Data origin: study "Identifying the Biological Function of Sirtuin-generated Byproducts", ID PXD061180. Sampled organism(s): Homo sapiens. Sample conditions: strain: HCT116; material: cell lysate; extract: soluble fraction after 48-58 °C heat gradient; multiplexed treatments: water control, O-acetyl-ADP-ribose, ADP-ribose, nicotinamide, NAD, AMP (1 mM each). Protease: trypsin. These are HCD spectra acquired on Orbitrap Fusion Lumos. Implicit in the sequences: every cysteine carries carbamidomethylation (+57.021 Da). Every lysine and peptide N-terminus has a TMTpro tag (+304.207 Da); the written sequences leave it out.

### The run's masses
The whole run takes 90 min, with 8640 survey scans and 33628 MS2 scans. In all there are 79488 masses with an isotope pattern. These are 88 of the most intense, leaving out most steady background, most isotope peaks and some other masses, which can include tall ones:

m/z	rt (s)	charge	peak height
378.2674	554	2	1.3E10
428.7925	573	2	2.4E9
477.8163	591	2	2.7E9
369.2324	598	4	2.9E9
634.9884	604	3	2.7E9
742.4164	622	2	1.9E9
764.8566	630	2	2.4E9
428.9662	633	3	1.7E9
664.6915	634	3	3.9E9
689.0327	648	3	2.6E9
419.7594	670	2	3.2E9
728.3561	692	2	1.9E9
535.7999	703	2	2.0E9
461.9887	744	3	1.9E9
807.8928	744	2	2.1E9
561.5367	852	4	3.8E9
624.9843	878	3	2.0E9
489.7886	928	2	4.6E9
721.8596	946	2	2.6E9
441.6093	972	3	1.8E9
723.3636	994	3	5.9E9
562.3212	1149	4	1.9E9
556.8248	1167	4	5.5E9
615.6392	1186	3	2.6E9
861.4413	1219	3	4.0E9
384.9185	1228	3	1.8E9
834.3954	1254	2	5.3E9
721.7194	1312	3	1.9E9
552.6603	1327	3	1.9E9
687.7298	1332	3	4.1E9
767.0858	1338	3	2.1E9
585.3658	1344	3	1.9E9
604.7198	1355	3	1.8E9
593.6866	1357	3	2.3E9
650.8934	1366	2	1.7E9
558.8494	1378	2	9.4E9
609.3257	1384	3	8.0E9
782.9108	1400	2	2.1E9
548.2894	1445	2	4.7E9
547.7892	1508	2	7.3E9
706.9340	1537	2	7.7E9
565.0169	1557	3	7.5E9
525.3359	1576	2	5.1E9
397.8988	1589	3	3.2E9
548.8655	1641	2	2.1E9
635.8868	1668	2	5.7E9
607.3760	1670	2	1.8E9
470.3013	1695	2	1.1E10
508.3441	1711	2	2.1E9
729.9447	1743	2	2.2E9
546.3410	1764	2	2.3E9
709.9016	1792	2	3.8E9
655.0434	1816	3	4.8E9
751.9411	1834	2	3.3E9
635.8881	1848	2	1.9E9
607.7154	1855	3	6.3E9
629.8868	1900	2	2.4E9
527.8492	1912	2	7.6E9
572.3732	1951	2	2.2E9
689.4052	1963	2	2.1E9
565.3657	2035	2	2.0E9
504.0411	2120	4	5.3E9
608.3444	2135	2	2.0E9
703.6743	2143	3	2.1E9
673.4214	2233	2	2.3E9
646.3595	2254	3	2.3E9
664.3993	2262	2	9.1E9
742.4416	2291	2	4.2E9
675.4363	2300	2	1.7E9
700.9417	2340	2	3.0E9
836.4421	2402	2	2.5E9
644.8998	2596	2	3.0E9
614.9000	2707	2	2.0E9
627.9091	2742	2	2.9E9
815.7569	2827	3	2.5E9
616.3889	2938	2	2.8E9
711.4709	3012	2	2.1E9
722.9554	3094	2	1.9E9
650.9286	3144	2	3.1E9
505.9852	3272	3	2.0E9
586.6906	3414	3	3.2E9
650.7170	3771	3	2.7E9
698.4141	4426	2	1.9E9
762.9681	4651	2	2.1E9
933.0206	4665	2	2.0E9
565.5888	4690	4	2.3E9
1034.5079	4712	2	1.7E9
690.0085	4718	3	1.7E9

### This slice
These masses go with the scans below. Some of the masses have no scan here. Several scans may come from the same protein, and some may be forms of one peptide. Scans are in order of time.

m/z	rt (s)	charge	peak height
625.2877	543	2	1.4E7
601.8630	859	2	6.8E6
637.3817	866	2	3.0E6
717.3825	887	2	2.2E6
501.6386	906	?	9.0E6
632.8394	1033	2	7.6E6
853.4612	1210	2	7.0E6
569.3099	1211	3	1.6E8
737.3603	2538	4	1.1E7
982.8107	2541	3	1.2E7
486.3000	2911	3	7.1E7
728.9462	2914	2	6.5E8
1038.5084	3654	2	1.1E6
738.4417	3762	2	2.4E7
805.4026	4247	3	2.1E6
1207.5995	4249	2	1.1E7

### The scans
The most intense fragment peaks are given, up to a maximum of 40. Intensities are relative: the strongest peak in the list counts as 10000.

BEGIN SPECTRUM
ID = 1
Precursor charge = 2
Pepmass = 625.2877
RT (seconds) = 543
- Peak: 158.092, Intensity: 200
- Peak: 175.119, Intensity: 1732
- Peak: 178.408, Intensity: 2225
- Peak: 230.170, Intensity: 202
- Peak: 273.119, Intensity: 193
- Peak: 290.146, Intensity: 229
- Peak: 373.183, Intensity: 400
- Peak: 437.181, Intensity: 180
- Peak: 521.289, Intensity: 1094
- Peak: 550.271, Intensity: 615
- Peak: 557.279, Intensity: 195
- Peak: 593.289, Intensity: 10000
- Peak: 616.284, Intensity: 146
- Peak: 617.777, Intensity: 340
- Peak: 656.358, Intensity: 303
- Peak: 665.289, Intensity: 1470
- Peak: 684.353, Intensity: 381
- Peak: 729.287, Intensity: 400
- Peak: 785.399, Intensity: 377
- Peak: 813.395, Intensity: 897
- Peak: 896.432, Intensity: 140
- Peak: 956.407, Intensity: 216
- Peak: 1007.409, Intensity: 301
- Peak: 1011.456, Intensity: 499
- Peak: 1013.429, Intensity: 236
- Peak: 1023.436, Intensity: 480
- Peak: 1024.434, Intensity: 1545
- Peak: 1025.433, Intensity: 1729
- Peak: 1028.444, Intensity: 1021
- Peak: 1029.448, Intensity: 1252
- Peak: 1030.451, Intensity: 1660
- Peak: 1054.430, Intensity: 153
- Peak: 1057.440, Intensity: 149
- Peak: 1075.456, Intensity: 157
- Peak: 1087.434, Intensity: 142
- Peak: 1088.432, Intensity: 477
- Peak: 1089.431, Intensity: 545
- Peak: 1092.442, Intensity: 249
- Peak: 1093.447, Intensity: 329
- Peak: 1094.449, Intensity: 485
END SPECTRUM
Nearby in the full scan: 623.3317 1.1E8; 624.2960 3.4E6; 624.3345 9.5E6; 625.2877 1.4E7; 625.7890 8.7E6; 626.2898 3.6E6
Sequence: TDYEM[Oxidation]DR [0.99]
From: Iron-sulfur cluster co-chaperone protein HscB (HSCB, Q8IWL3)
Explained peaks: 593.289 precursor-CH4SO 2+; 175.119 y1; 665.289 y5-CH4SO; 521.289 b2; 813.395 b4; 1011.456 b6-CH4SO; 729.287 y5; 373.183 y3-CH4SO; 684.353 b3; 785.399 a4; 656.358 a3; 290.146 y2; 158.092 y1-NH3; 273.119 y2-NH3; 437.181 y3; 1075.456 b6; 1057.440 b6-H2O; 616.284 precursor-H2O 2+; 896.432 b5-CH4SO

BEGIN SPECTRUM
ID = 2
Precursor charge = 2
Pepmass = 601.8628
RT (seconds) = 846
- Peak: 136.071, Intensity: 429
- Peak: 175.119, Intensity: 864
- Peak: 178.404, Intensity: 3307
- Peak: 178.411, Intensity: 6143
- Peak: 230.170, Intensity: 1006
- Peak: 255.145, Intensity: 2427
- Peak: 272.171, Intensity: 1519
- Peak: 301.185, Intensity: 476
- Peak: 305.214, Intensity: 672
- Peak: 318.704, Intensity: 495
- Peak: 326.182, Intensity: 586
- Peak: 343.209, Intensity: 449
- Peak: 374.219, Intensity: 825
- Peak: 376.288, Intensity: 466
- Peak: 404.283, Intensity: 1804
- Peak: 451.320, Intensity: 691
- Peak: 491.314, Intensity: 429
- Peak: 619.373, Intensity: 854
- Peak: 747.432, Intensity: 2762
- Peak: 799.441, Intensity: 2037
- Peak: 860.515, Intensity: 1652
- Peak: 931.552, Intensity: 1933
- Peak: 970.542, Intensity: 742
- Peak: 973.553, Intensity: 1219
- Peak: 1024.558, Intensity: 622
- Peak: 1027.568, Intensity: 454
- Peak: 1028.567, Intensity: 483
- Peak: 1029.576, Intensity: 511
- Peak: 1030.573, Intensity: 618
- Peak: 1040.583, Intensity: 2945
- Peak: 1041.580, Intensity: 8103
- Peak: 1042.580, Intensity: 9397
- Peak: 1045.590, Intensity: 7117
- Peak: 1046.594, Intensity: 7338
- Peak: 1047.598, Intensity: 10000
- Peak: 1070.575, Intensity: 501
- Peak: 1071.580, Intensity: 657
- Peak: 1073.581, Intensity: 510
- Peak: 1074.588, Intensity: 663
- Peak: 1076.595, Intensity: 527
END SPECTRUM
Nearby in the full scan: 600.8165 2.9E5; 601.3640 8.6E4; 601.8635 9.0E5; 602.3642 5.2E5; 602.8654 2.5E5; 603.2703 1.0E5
Sequence: VSQQLAPR [0.99]
From: Talin-1 (TLN1, Q9Y490)
Explained peaks: 747.432 b4; 255.145 y2-NH3; 799.441 y7; 931.552 b6; 404.283 b1; 860.515 b5; 272.171 y2; 175.119 y1; 619.373 b3; 305.214 whole tag; 326.182 y3-NH3; 376.288 a1; 343.209 y3; 491.314 b2

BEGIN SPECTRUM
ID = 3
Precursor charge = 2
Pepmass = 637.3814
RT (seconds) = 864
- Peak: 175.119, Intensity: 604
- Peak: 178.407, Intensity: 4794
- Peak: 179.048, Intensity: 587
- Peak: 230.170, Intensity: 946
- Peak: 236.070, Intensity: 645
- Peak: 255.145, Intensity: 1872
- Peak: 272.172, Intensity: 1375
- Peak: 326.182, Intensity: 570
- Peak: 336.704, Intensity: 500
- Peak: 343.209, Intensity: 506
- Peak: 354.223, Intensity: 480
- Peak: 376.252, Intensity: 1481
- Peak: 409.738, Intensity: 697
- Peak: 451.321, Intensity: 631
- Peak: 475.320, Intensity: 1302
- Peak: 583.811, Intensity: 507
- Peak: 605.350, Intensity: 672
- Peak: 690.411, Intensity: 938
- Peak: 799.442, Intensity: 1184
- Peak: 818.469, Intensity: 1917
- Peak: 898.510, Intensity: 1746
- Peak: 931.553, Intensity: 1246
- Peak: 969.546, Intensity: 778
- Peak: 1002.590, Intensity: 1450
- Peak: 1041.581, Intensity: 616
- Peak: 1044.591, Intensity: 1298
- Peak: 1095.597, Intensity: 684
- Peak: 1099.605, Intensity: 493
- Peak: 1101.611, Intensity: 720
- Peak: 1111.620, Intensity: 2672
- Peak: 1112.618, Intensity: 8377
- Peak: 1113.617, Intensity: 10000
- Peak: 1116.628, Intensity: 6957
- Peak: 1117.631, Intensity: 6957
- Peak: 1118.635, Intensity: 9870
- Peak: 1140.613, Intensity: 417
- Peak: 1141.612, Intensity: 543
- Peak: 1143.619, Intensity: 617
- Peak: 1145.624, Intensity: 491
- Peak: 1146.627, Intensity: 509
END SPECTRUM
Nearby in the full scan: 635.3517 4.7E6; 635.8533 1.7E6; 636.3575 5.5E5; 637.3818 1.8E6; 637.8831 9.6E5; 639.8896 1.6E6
Relative to scan 2, this peptide measures about 71.04 Da heavier. The peaks in common include that scan's y1, y2, y3 and y7. Moved by the same mass: that scan's b1 to 475.320 (b2 here), b3 to 690.411 (b4 here), b4 to 818.469 (b5 here), b5 to 931.553 (b6 here), b6 to 1002.590 (b7 here).
Sequence: AVSQQLAPR [0.99]
From: Talin-1 (TLN1, Q9Y490)
Explained peaks: 818.469 b5; 255.145 y2-NH3; 898.510 y8; 376.252 b1; 1002.590 b7; 272.172 y2; 475.320 b2; 931.553 b6; 799.442 y7; 690.411 b4; 175.119 y1; 326.182 y3-NH3; 343.209 y3

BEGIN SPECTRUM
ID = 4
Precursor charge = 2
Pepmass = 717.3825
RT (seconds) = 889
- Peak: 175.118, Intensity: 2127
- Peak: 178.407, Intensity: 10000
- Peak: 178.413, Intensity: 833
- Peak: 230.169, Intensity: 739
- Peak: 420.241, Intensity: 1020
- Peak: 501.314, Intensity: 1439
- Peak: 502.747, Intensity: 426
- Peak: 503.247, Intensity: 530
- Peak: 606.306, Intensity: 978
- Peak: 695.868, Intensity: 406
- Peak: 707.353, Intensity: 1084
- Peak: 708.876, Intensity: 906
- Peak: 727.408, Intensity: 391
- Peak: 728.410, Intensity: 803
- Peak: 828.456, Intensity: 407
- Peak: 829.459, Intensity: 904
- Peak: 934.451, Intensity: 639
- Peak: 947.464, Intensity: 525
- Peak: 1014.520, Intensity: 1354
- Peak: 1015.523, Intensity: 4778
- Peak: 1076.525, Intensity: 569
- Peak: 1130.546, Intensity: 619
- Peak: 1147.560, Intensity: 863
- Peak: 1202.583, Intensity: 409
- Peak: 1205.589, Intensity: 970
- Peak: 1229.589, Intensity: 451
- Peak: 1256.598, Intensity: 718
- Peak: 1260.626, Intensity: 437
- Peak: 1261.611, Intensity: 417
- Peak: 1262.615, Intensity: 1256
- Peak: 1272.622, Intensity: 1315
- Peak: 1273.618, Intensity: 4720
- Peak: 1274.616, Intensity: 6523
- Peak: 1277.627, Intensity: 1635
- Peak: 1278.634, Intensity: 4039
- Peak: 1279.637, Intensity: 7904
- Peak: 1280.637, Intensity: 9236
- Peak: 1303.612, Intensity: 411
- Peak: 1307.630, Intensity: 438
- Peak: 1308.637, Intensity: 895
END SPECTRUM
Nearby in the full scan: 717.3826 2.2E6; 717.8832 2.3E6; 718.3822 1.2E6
Sequence: DGETPEAAALR [0.80]
From: ADP-sugar pyrophosphatase (NUDT5, Q9UKK9), if the peptide is right
Explained peaks: 175.118 y1; 501.314 y5; 1014.520 y10; 707.353 b4; 420.241 b1; 606.306 b3; 828.456 y8; 727.408 y7

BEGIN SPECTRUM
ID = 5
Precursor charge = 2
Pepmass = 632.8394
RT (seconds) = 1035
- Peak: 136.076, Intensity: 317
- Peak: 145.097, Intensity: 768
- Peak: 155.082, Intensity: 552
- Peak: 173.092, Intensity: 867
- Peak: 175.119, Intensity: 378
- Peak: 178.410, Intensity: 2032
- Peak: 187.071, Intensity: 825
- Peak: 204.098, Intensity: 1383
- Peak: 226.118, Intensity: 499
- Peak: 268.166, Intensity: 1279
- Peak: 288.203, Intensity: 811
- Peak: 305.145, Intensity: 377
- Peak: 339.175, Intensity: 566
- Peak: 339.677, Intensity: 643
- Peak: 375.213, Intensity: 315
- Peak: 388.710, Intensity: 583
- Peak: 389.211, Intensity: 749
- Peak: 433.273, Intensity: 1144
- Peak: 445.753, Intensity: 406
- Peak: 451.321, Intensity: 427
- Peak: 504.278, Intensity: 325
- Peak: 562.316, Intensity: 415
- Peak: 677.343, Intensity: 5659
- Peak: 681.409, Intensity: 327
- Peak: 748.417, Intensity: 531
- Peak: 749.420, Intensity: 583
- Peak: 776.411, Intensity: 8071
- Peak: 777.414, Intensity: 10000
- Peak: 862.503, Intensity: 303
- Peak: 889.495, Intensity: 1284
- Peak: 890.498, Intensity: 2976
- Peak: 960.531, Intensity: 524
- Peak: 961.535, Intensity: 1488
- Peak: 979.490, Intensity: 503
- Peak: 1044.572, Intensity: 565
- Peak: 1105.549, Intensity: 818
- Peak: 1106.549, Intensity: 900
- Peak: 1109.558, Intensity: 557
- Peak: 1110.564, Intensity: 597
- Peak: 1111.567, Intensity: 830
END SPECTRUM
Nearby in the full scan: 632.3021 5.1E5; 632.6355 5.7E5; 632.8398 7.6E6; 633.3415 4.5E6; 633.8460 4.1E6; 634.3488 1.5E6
Sequence: QEDVIATAN [0.99]
From: Talin-1 (TLN1, Q9Y490) (or a close relative)
Explained peaks: 776.411 b4; 677.343 b3; 204.098 y2; 889.495 b5; 433.273 b1; 187.071 y2-NH3; 748.417 a4; 960.531 b6; 562.316 b2; 305.145 y3

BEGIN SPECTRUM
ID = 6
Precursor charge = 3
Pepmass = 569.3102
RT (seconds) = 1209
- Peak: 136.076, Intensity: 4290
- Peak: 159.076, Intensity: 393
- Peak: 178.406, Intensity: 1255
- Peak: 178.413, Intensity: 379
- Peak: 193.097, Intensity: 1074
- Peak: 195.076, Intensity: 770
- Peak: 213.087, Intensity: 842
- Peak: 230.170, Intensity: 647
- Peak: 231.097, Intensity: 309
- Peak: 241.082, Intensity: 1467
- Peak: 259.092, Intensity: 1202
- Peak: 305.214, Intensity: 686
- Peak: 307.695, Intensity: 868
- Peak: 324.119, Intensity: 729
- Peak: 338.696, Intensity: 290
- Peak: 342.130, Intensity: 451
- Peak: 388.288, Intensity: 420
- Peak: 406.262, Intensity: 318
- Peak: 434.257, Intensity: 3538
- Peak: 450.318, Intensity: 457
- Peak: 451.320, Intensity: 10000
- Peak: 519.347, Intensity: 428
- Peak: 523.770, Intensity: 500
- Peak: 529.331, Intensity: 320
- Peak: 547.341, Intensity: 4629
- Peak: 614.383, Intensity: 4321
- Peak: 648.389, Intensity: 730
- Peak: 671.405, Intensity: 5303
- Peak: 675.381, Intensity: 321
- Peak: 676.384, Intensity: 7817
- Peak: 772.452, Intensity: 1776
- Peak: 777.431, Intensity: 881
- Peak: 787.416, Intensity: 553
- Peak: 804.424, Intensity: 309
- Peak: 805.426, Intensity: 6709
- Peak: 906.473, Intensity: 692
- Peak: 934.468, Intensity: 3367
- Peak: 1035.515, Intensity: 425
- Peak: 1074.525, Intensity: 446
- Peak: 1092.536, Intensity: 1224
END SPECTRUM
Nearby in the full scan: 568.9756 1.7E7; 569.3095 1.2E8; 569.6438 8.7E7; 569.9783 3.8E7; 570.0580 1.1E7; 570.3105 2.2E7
Sequence: ELEEETGYK [0.99]
From: ADP-sugar pyrophosphatase (NUDT5, Q9UKK9)
Explained peaks: 451.320 y1; 676.384 b3; 805.426 b4; 671.405 y3; 547.341 b2; 614.383 y2; 136.076 Imm-Y; 434.257 b1; 934.468 b5; 772.452 y4; 241.082 internal-EE-H2O; 1092.536 b7; 259.092 internal-EE; 777.431 a4; 307.695 y2 2+; 213.087 internal-ET-H2O; 648.389 a3; 906.473 a5; 305.214 whole tag; 787.416 b4-H2O; 1074.525 b7-H2O; 519.347 a2; 1035.515 b6; 159.076 internal-TG; 529.331 b2-H2O; 406.262 a1; 231.097 internal-ET

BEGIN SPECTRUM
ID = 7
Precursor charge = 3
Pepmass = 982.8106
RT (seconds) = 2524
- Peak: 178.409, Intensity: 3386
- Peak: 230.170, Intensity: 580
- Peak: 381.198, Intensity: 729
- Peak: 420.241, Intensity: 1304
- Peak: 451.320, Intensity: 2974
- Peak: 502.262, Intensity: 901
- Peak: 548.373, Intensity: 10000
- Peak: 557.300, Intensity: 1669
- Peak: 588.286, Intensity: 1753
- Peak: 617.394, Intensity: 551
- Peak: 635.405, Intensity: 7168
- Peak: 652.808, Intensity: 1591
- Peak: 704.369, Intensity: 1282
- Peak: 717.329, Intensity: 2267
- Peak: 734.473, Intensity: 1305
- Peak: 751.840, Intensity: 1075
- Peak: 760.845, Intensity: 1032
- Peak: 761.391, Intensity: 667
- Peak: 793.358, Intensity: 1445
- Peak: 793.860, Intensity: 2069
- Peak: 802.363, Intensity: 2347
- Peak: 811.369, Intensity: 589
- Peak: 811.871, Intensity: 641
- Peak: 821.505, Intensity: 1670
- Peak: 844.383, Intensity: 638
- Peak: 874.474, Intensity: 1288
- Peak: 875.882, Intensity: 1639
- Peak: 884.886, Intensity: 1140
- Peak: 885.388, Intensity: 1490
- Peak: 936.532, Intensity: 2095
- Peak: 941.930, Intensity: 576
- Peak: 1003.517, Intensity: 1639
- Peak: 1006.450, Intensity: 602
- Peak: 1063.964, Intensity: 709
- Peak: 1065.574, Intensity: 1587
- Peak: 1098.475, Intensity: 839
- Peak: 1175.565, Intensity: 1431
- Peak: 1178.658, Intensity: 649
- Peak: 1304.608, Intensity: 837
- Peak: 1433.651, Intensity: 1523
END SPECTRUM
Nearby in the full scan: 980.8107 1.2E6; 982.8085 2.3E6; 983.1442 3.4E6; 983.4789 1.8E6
Sequence: DHFGLEGDEESTM[Oxidation]LEDSVSPK [0.99]
From: Talin-1 (TLN1, Q9Y490)
Explained peaks: 548.373 y2; 635.405 y3; 451.320 y1; 802.363 b12-H2O 2+; 717.329 b10 2+; 936.532 y6; 588.286 b8 2+; 821.505 y5; 557.300 b2; 875.882 b13-H2O 2+; 1003.517 b6; 652.808 b9 2+; 1065.574 y7; 1433.651 b10; 885.388 b13 2+ isotope; 1175.565 b8; 734.473 y4; 420.241 b1; 874.474 b5; 704.369 b3; 884.886 b13 2+; 751.840 b11-H2O 2+; 760.845 b11 2+; 502.262 b6 2+; 1304.608 b9; 381.198 b4 2+; 761.391 b4; 1178.658 y8; 811.871 b12 2+ isotope; 811.369 b12 2+; 617.394 y3-H2O

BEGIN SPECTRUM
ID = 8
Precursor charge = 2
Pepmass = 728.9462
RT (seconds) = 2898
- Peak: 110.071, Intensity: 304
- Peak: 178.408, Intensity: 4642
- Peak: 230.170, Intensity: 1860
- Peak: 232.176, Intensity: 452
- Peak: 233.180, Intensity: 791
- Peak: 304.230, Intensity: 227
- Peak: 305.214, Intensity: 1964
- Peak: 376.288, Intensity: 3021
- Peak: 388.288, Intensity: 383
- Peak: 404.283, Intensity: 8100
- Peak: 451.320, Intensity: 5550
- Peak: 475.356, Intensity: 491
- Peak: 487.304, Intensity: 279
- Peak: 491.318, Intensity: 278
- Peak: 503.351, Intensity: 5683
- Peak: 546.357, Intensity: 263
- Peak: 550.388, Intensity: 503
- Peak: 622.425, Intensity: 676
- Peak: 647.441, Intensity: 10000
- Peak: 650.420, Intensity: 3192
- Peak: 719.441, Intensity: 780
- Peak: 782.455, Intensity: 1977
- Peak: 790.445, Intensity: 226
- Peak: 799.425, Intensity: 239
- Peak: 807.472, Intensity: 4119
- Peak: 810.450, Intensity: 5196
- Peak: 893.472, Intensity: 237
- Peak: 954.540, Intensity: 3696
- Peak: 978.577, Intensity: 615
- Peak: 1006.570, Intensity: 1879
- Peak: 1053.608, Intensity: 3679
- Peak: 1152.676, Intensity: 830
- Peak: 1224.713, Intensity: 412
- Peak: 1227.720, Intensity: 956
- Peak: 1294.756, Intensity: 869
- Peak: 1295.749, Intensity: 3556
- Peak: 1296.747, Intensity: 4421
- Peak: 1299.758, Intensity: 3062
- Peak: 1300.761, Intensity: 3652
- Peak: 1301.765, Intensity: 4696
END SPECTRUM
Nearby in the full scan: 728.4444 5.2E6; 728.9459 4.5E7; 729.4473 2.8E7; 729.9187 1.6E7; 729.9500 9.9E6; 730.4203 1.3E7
Sequence: VVFCPVK [0.99]
From: SUMO-activating enzyme subunit 1 (SAE1, Q9UBE0)
Explained peaks: 647.441 y3; 404.283 b1; 503.351 b2; 451.320 y1; 810.450 b4; 807.472 y4; 954.540 y5; 1053.608 y6; 650.420 b3; 376.288 a1; 782.455 a4; 305.214 whole tag; 1006.570 b6; 622.425 a3; 978.577 a6; 550.388 y2; 475.356 a2; 790.445 y4-NH3

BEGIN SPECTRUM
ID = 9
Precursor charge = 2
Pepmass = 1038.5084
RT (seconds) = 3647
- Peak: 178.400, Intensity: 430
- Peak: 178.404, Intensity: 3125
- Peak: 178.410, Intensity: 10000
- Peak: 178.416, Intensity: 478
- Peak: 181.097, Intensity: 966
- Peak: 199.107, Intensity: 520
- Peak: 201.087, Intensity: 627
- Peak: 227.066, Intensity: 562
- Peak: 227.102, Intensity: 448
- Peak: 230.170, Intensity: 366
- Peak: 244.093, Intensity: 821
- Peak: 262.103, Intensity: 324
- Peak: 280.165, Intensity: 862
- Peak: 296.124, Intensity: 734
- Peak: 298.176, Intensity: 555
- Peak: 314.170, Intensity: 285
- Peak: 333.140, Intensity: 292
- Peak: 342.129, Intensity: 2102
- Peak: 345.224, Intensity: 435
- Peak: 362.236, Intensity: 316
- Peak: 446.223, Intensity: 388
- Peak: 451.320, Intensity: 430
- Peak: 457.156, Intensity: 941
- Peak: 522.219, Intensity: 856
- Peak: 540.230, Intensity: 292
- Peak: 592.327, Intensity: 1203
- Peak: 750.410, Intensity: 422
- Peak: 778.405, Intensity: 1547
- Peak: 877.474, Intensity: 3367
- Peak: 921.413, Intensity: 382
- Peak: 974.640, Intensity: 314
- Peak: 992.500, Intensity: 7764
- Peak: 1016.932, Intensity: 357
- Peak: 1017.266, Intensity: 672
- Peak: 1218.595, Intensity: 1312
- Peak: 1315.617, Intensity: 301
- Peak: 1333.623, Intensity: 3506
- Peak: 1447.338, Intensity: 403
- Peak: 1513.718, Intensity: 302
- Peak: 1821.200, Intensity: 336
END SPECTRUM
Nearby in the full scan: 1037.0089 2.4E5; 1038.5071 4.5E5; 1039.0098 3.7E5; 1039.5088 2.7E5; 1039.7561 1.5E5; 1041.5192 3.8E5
Sequence: GTEWVDPEDPTVIAEN [0.99]
From: Talin-1 (TLN1, Q9Y490)
Explained peaks: 992.500 b6; 1333.623 b9; 877.474 b5; 342.129 internal-DPE; 778.405 b4; 1218.595 b8; 592.327 b3; 181.097 internal-PT-H2O; 457.156 internal-DPED; 280.165 internal-PTV-H2O; 244.093 y2-H2O; 201.087 internal-AE; 298.176 internal-PTV; 199.107 internal-PT; 227.102 internal-PE; 750.410 a4; 446.223 y4; 262.103 y2; 362.236 b1; 1513.718 b11-H2O; 1315.617 b9-H2O; 333.140 y3; 540.230 internal-PEDPT; 314.170 internal-IAE

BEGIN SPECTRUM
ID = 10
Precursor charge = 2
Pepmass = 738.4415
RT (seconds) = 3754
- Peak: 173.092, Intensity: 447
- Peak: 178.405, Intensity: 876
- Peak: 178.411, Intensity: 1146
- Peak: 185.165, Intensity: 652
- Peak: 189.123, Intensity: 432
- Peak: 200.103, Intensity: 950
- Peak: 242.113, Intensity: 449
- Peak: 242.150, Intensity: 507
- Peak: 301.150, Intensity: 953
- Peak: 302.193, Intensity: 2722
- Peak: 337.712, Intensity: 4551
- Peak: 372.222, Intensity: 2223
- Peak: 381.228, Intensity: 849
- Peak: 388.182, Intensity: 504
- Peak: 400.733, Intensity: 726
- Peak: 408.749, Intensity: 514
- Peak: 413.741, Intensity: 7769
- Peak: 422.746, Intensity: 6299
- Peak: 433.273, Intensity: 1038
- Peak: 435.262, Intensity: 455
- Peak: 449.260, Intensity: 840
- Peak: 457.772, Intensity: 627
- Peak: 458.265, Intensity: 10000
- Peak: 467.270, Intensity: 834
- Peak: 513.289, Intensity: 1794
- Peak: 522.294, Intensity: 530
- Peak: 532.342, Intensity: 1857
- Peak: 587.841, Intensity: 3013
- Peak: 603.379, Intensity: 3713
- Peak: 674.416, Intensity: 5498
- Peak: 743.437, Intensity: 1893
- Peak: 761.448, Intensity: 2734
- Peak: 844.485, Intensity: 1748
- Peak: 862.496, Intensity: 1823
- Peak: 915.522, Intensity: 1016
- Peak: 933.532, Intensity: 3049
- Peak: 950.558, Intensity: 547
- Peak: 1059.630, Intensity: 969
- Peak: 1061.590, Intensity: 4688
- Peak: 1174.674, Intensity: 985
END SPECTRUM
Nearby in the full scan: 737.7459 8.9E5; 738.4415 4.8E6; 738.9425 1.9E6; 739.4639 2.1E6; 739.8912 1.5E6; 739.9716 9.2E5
Sequence: QVAASTAQLLVA [0.99]
From: Talin-1 (TLN1, Q9Y490) (or a close relative)
Explained peaks: 674.416 b4; 1061.590 b8; 603.379 b3; 933.532 b7; 761.448 b5; 743.437 b5-H2O; 532.342 b2; 862.496 b6; 844.485 b6-H2O; 433.273 b1; 915.522 b7-H2O; 1174.674 b9; 301.150 internal-TAQ; 242.150 internal-VAA; 388.182 internal-STAQ; 189.123 y2

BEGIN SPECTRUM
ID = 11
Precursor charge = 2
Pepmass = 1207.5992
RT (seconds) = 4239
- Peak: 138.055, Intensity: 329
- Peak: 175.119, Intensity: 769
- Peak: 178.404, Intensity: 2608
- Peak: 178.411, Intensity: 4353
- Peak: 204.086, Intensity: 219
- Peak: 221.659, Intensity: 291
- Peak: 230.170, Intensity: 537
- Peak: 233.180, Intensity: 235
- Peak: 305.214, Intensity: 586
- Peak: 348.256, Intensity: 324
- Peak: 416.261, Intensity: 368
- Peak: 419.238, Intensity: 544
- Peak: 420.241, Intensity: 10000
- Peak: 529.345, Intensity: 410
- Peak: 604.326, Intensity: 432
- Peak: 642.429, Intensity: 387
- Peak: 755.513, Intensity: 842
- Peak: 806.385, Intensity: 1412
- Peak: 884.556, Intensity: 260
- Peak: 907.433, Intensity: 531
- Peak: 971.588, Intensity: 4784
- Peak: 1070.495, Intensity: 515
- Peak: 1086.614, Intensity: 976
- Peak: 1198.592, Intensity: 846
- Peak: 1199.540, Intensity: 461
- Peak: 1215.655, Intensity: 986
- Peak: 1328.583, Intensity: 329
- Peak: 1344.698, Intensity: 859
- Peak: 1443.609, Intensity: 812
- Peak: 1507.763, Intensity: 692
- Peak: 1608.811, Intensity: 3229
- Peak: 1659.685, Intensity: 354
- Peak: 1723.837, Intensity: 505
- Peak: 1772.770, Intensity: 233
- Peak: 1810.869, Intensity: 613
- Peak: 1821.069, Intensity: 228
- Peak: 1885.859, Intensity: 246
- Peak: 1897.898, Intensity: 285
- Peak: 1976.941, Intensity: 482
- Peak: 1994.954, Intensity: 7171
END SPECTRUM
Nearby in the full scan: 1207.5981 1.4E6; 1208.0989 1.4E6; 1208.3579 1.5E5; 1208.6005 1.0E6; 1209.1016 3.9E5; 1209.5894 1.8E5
Sequence: DPSSDTYEEDSELLLQIR [0.99]
From: SUMO-activating enzyme subunit 1 (SAE1, Q9UBE0)
Explained peaks: 420.241 b1; 1994.954 y17; 971.588 y8; 1608.811 y13; 806.385 b5; 1215.655 y10; 1086.614 y9; 1344.698 y11; 1198.592 precursor-H2O 2+; 755.513 y6; 1443.609 b10; 175.119 y1; 1507.763 y12; 1810.869 y15; 305.214 whole tag; 907.433 b6; 1070.495 b7; 1723.837 y14; 1976.941 y17-H2O; 1199.540 b8; 604.326 b3; 529.345 y4; 642.429 y5; 416.261 y3; 1659.685 b12; 1328.583 b9; 1897.898 y16; 884.556 y7; 1885.859 b14; 1772.770 b13

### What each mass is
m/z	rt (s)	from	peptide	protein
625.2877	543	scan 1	TDYEM[Oxidation]DR	HSCB
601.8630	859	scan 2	VSQQLAPR	TLN1
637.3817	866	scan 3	AVSQQLAPR	TLN1
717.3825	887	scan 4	DGETPEAAALR (uncertain)	NUDT5, if the peptide is right
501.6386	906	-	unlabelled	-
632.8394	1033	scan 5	QEDVIATAN	TLN1 (or a close relative)
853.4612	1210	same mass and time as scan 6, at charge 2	ELEEETGYK	NUDT5
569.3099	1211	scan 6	ELEEETGYK	NUDT5
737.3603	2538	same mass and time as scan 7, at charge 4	DHFGLEGDEESTM[Oxidation]LEDSVSPK	TLN1
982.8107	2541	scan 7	DHFGLEGDEESTM[Oxidation]LEDSVSPK	TLN1
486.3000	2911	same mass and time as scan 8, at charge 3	VVFCPVK	SAE1
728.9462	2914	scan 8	VVFCPVK	SAE1
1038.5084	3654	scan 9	GTEWVDPEDPTVIAEN	TLN1
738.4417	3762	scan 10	QVAASTAQLLVA	TLN1 (or a close relative)
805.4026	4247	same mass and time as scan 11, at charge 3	DPSSDTYEEDSELLLQIR	SAE1
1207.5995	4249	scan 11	DPSSDTYEEDSELLLQIR	SAE1

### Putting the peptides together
- Scans 2, 3, 5, 7, 9 and 10: 6 peptides of Talin-1 (TLN1, Q9Y490). These scans cover residues 407-427, 1682-1690, 2198-2206, 2292-2307 and 2430-2441 of its 2541 residues. 2 of the peptides could also come from a close relative.
- Scans 8 and 11: 2 peptides of SUMO-activating enzyme subunit 1 (SAE1, Q9UBE0). These scans cover residues 211-217 and 256-273 of its 346 residues.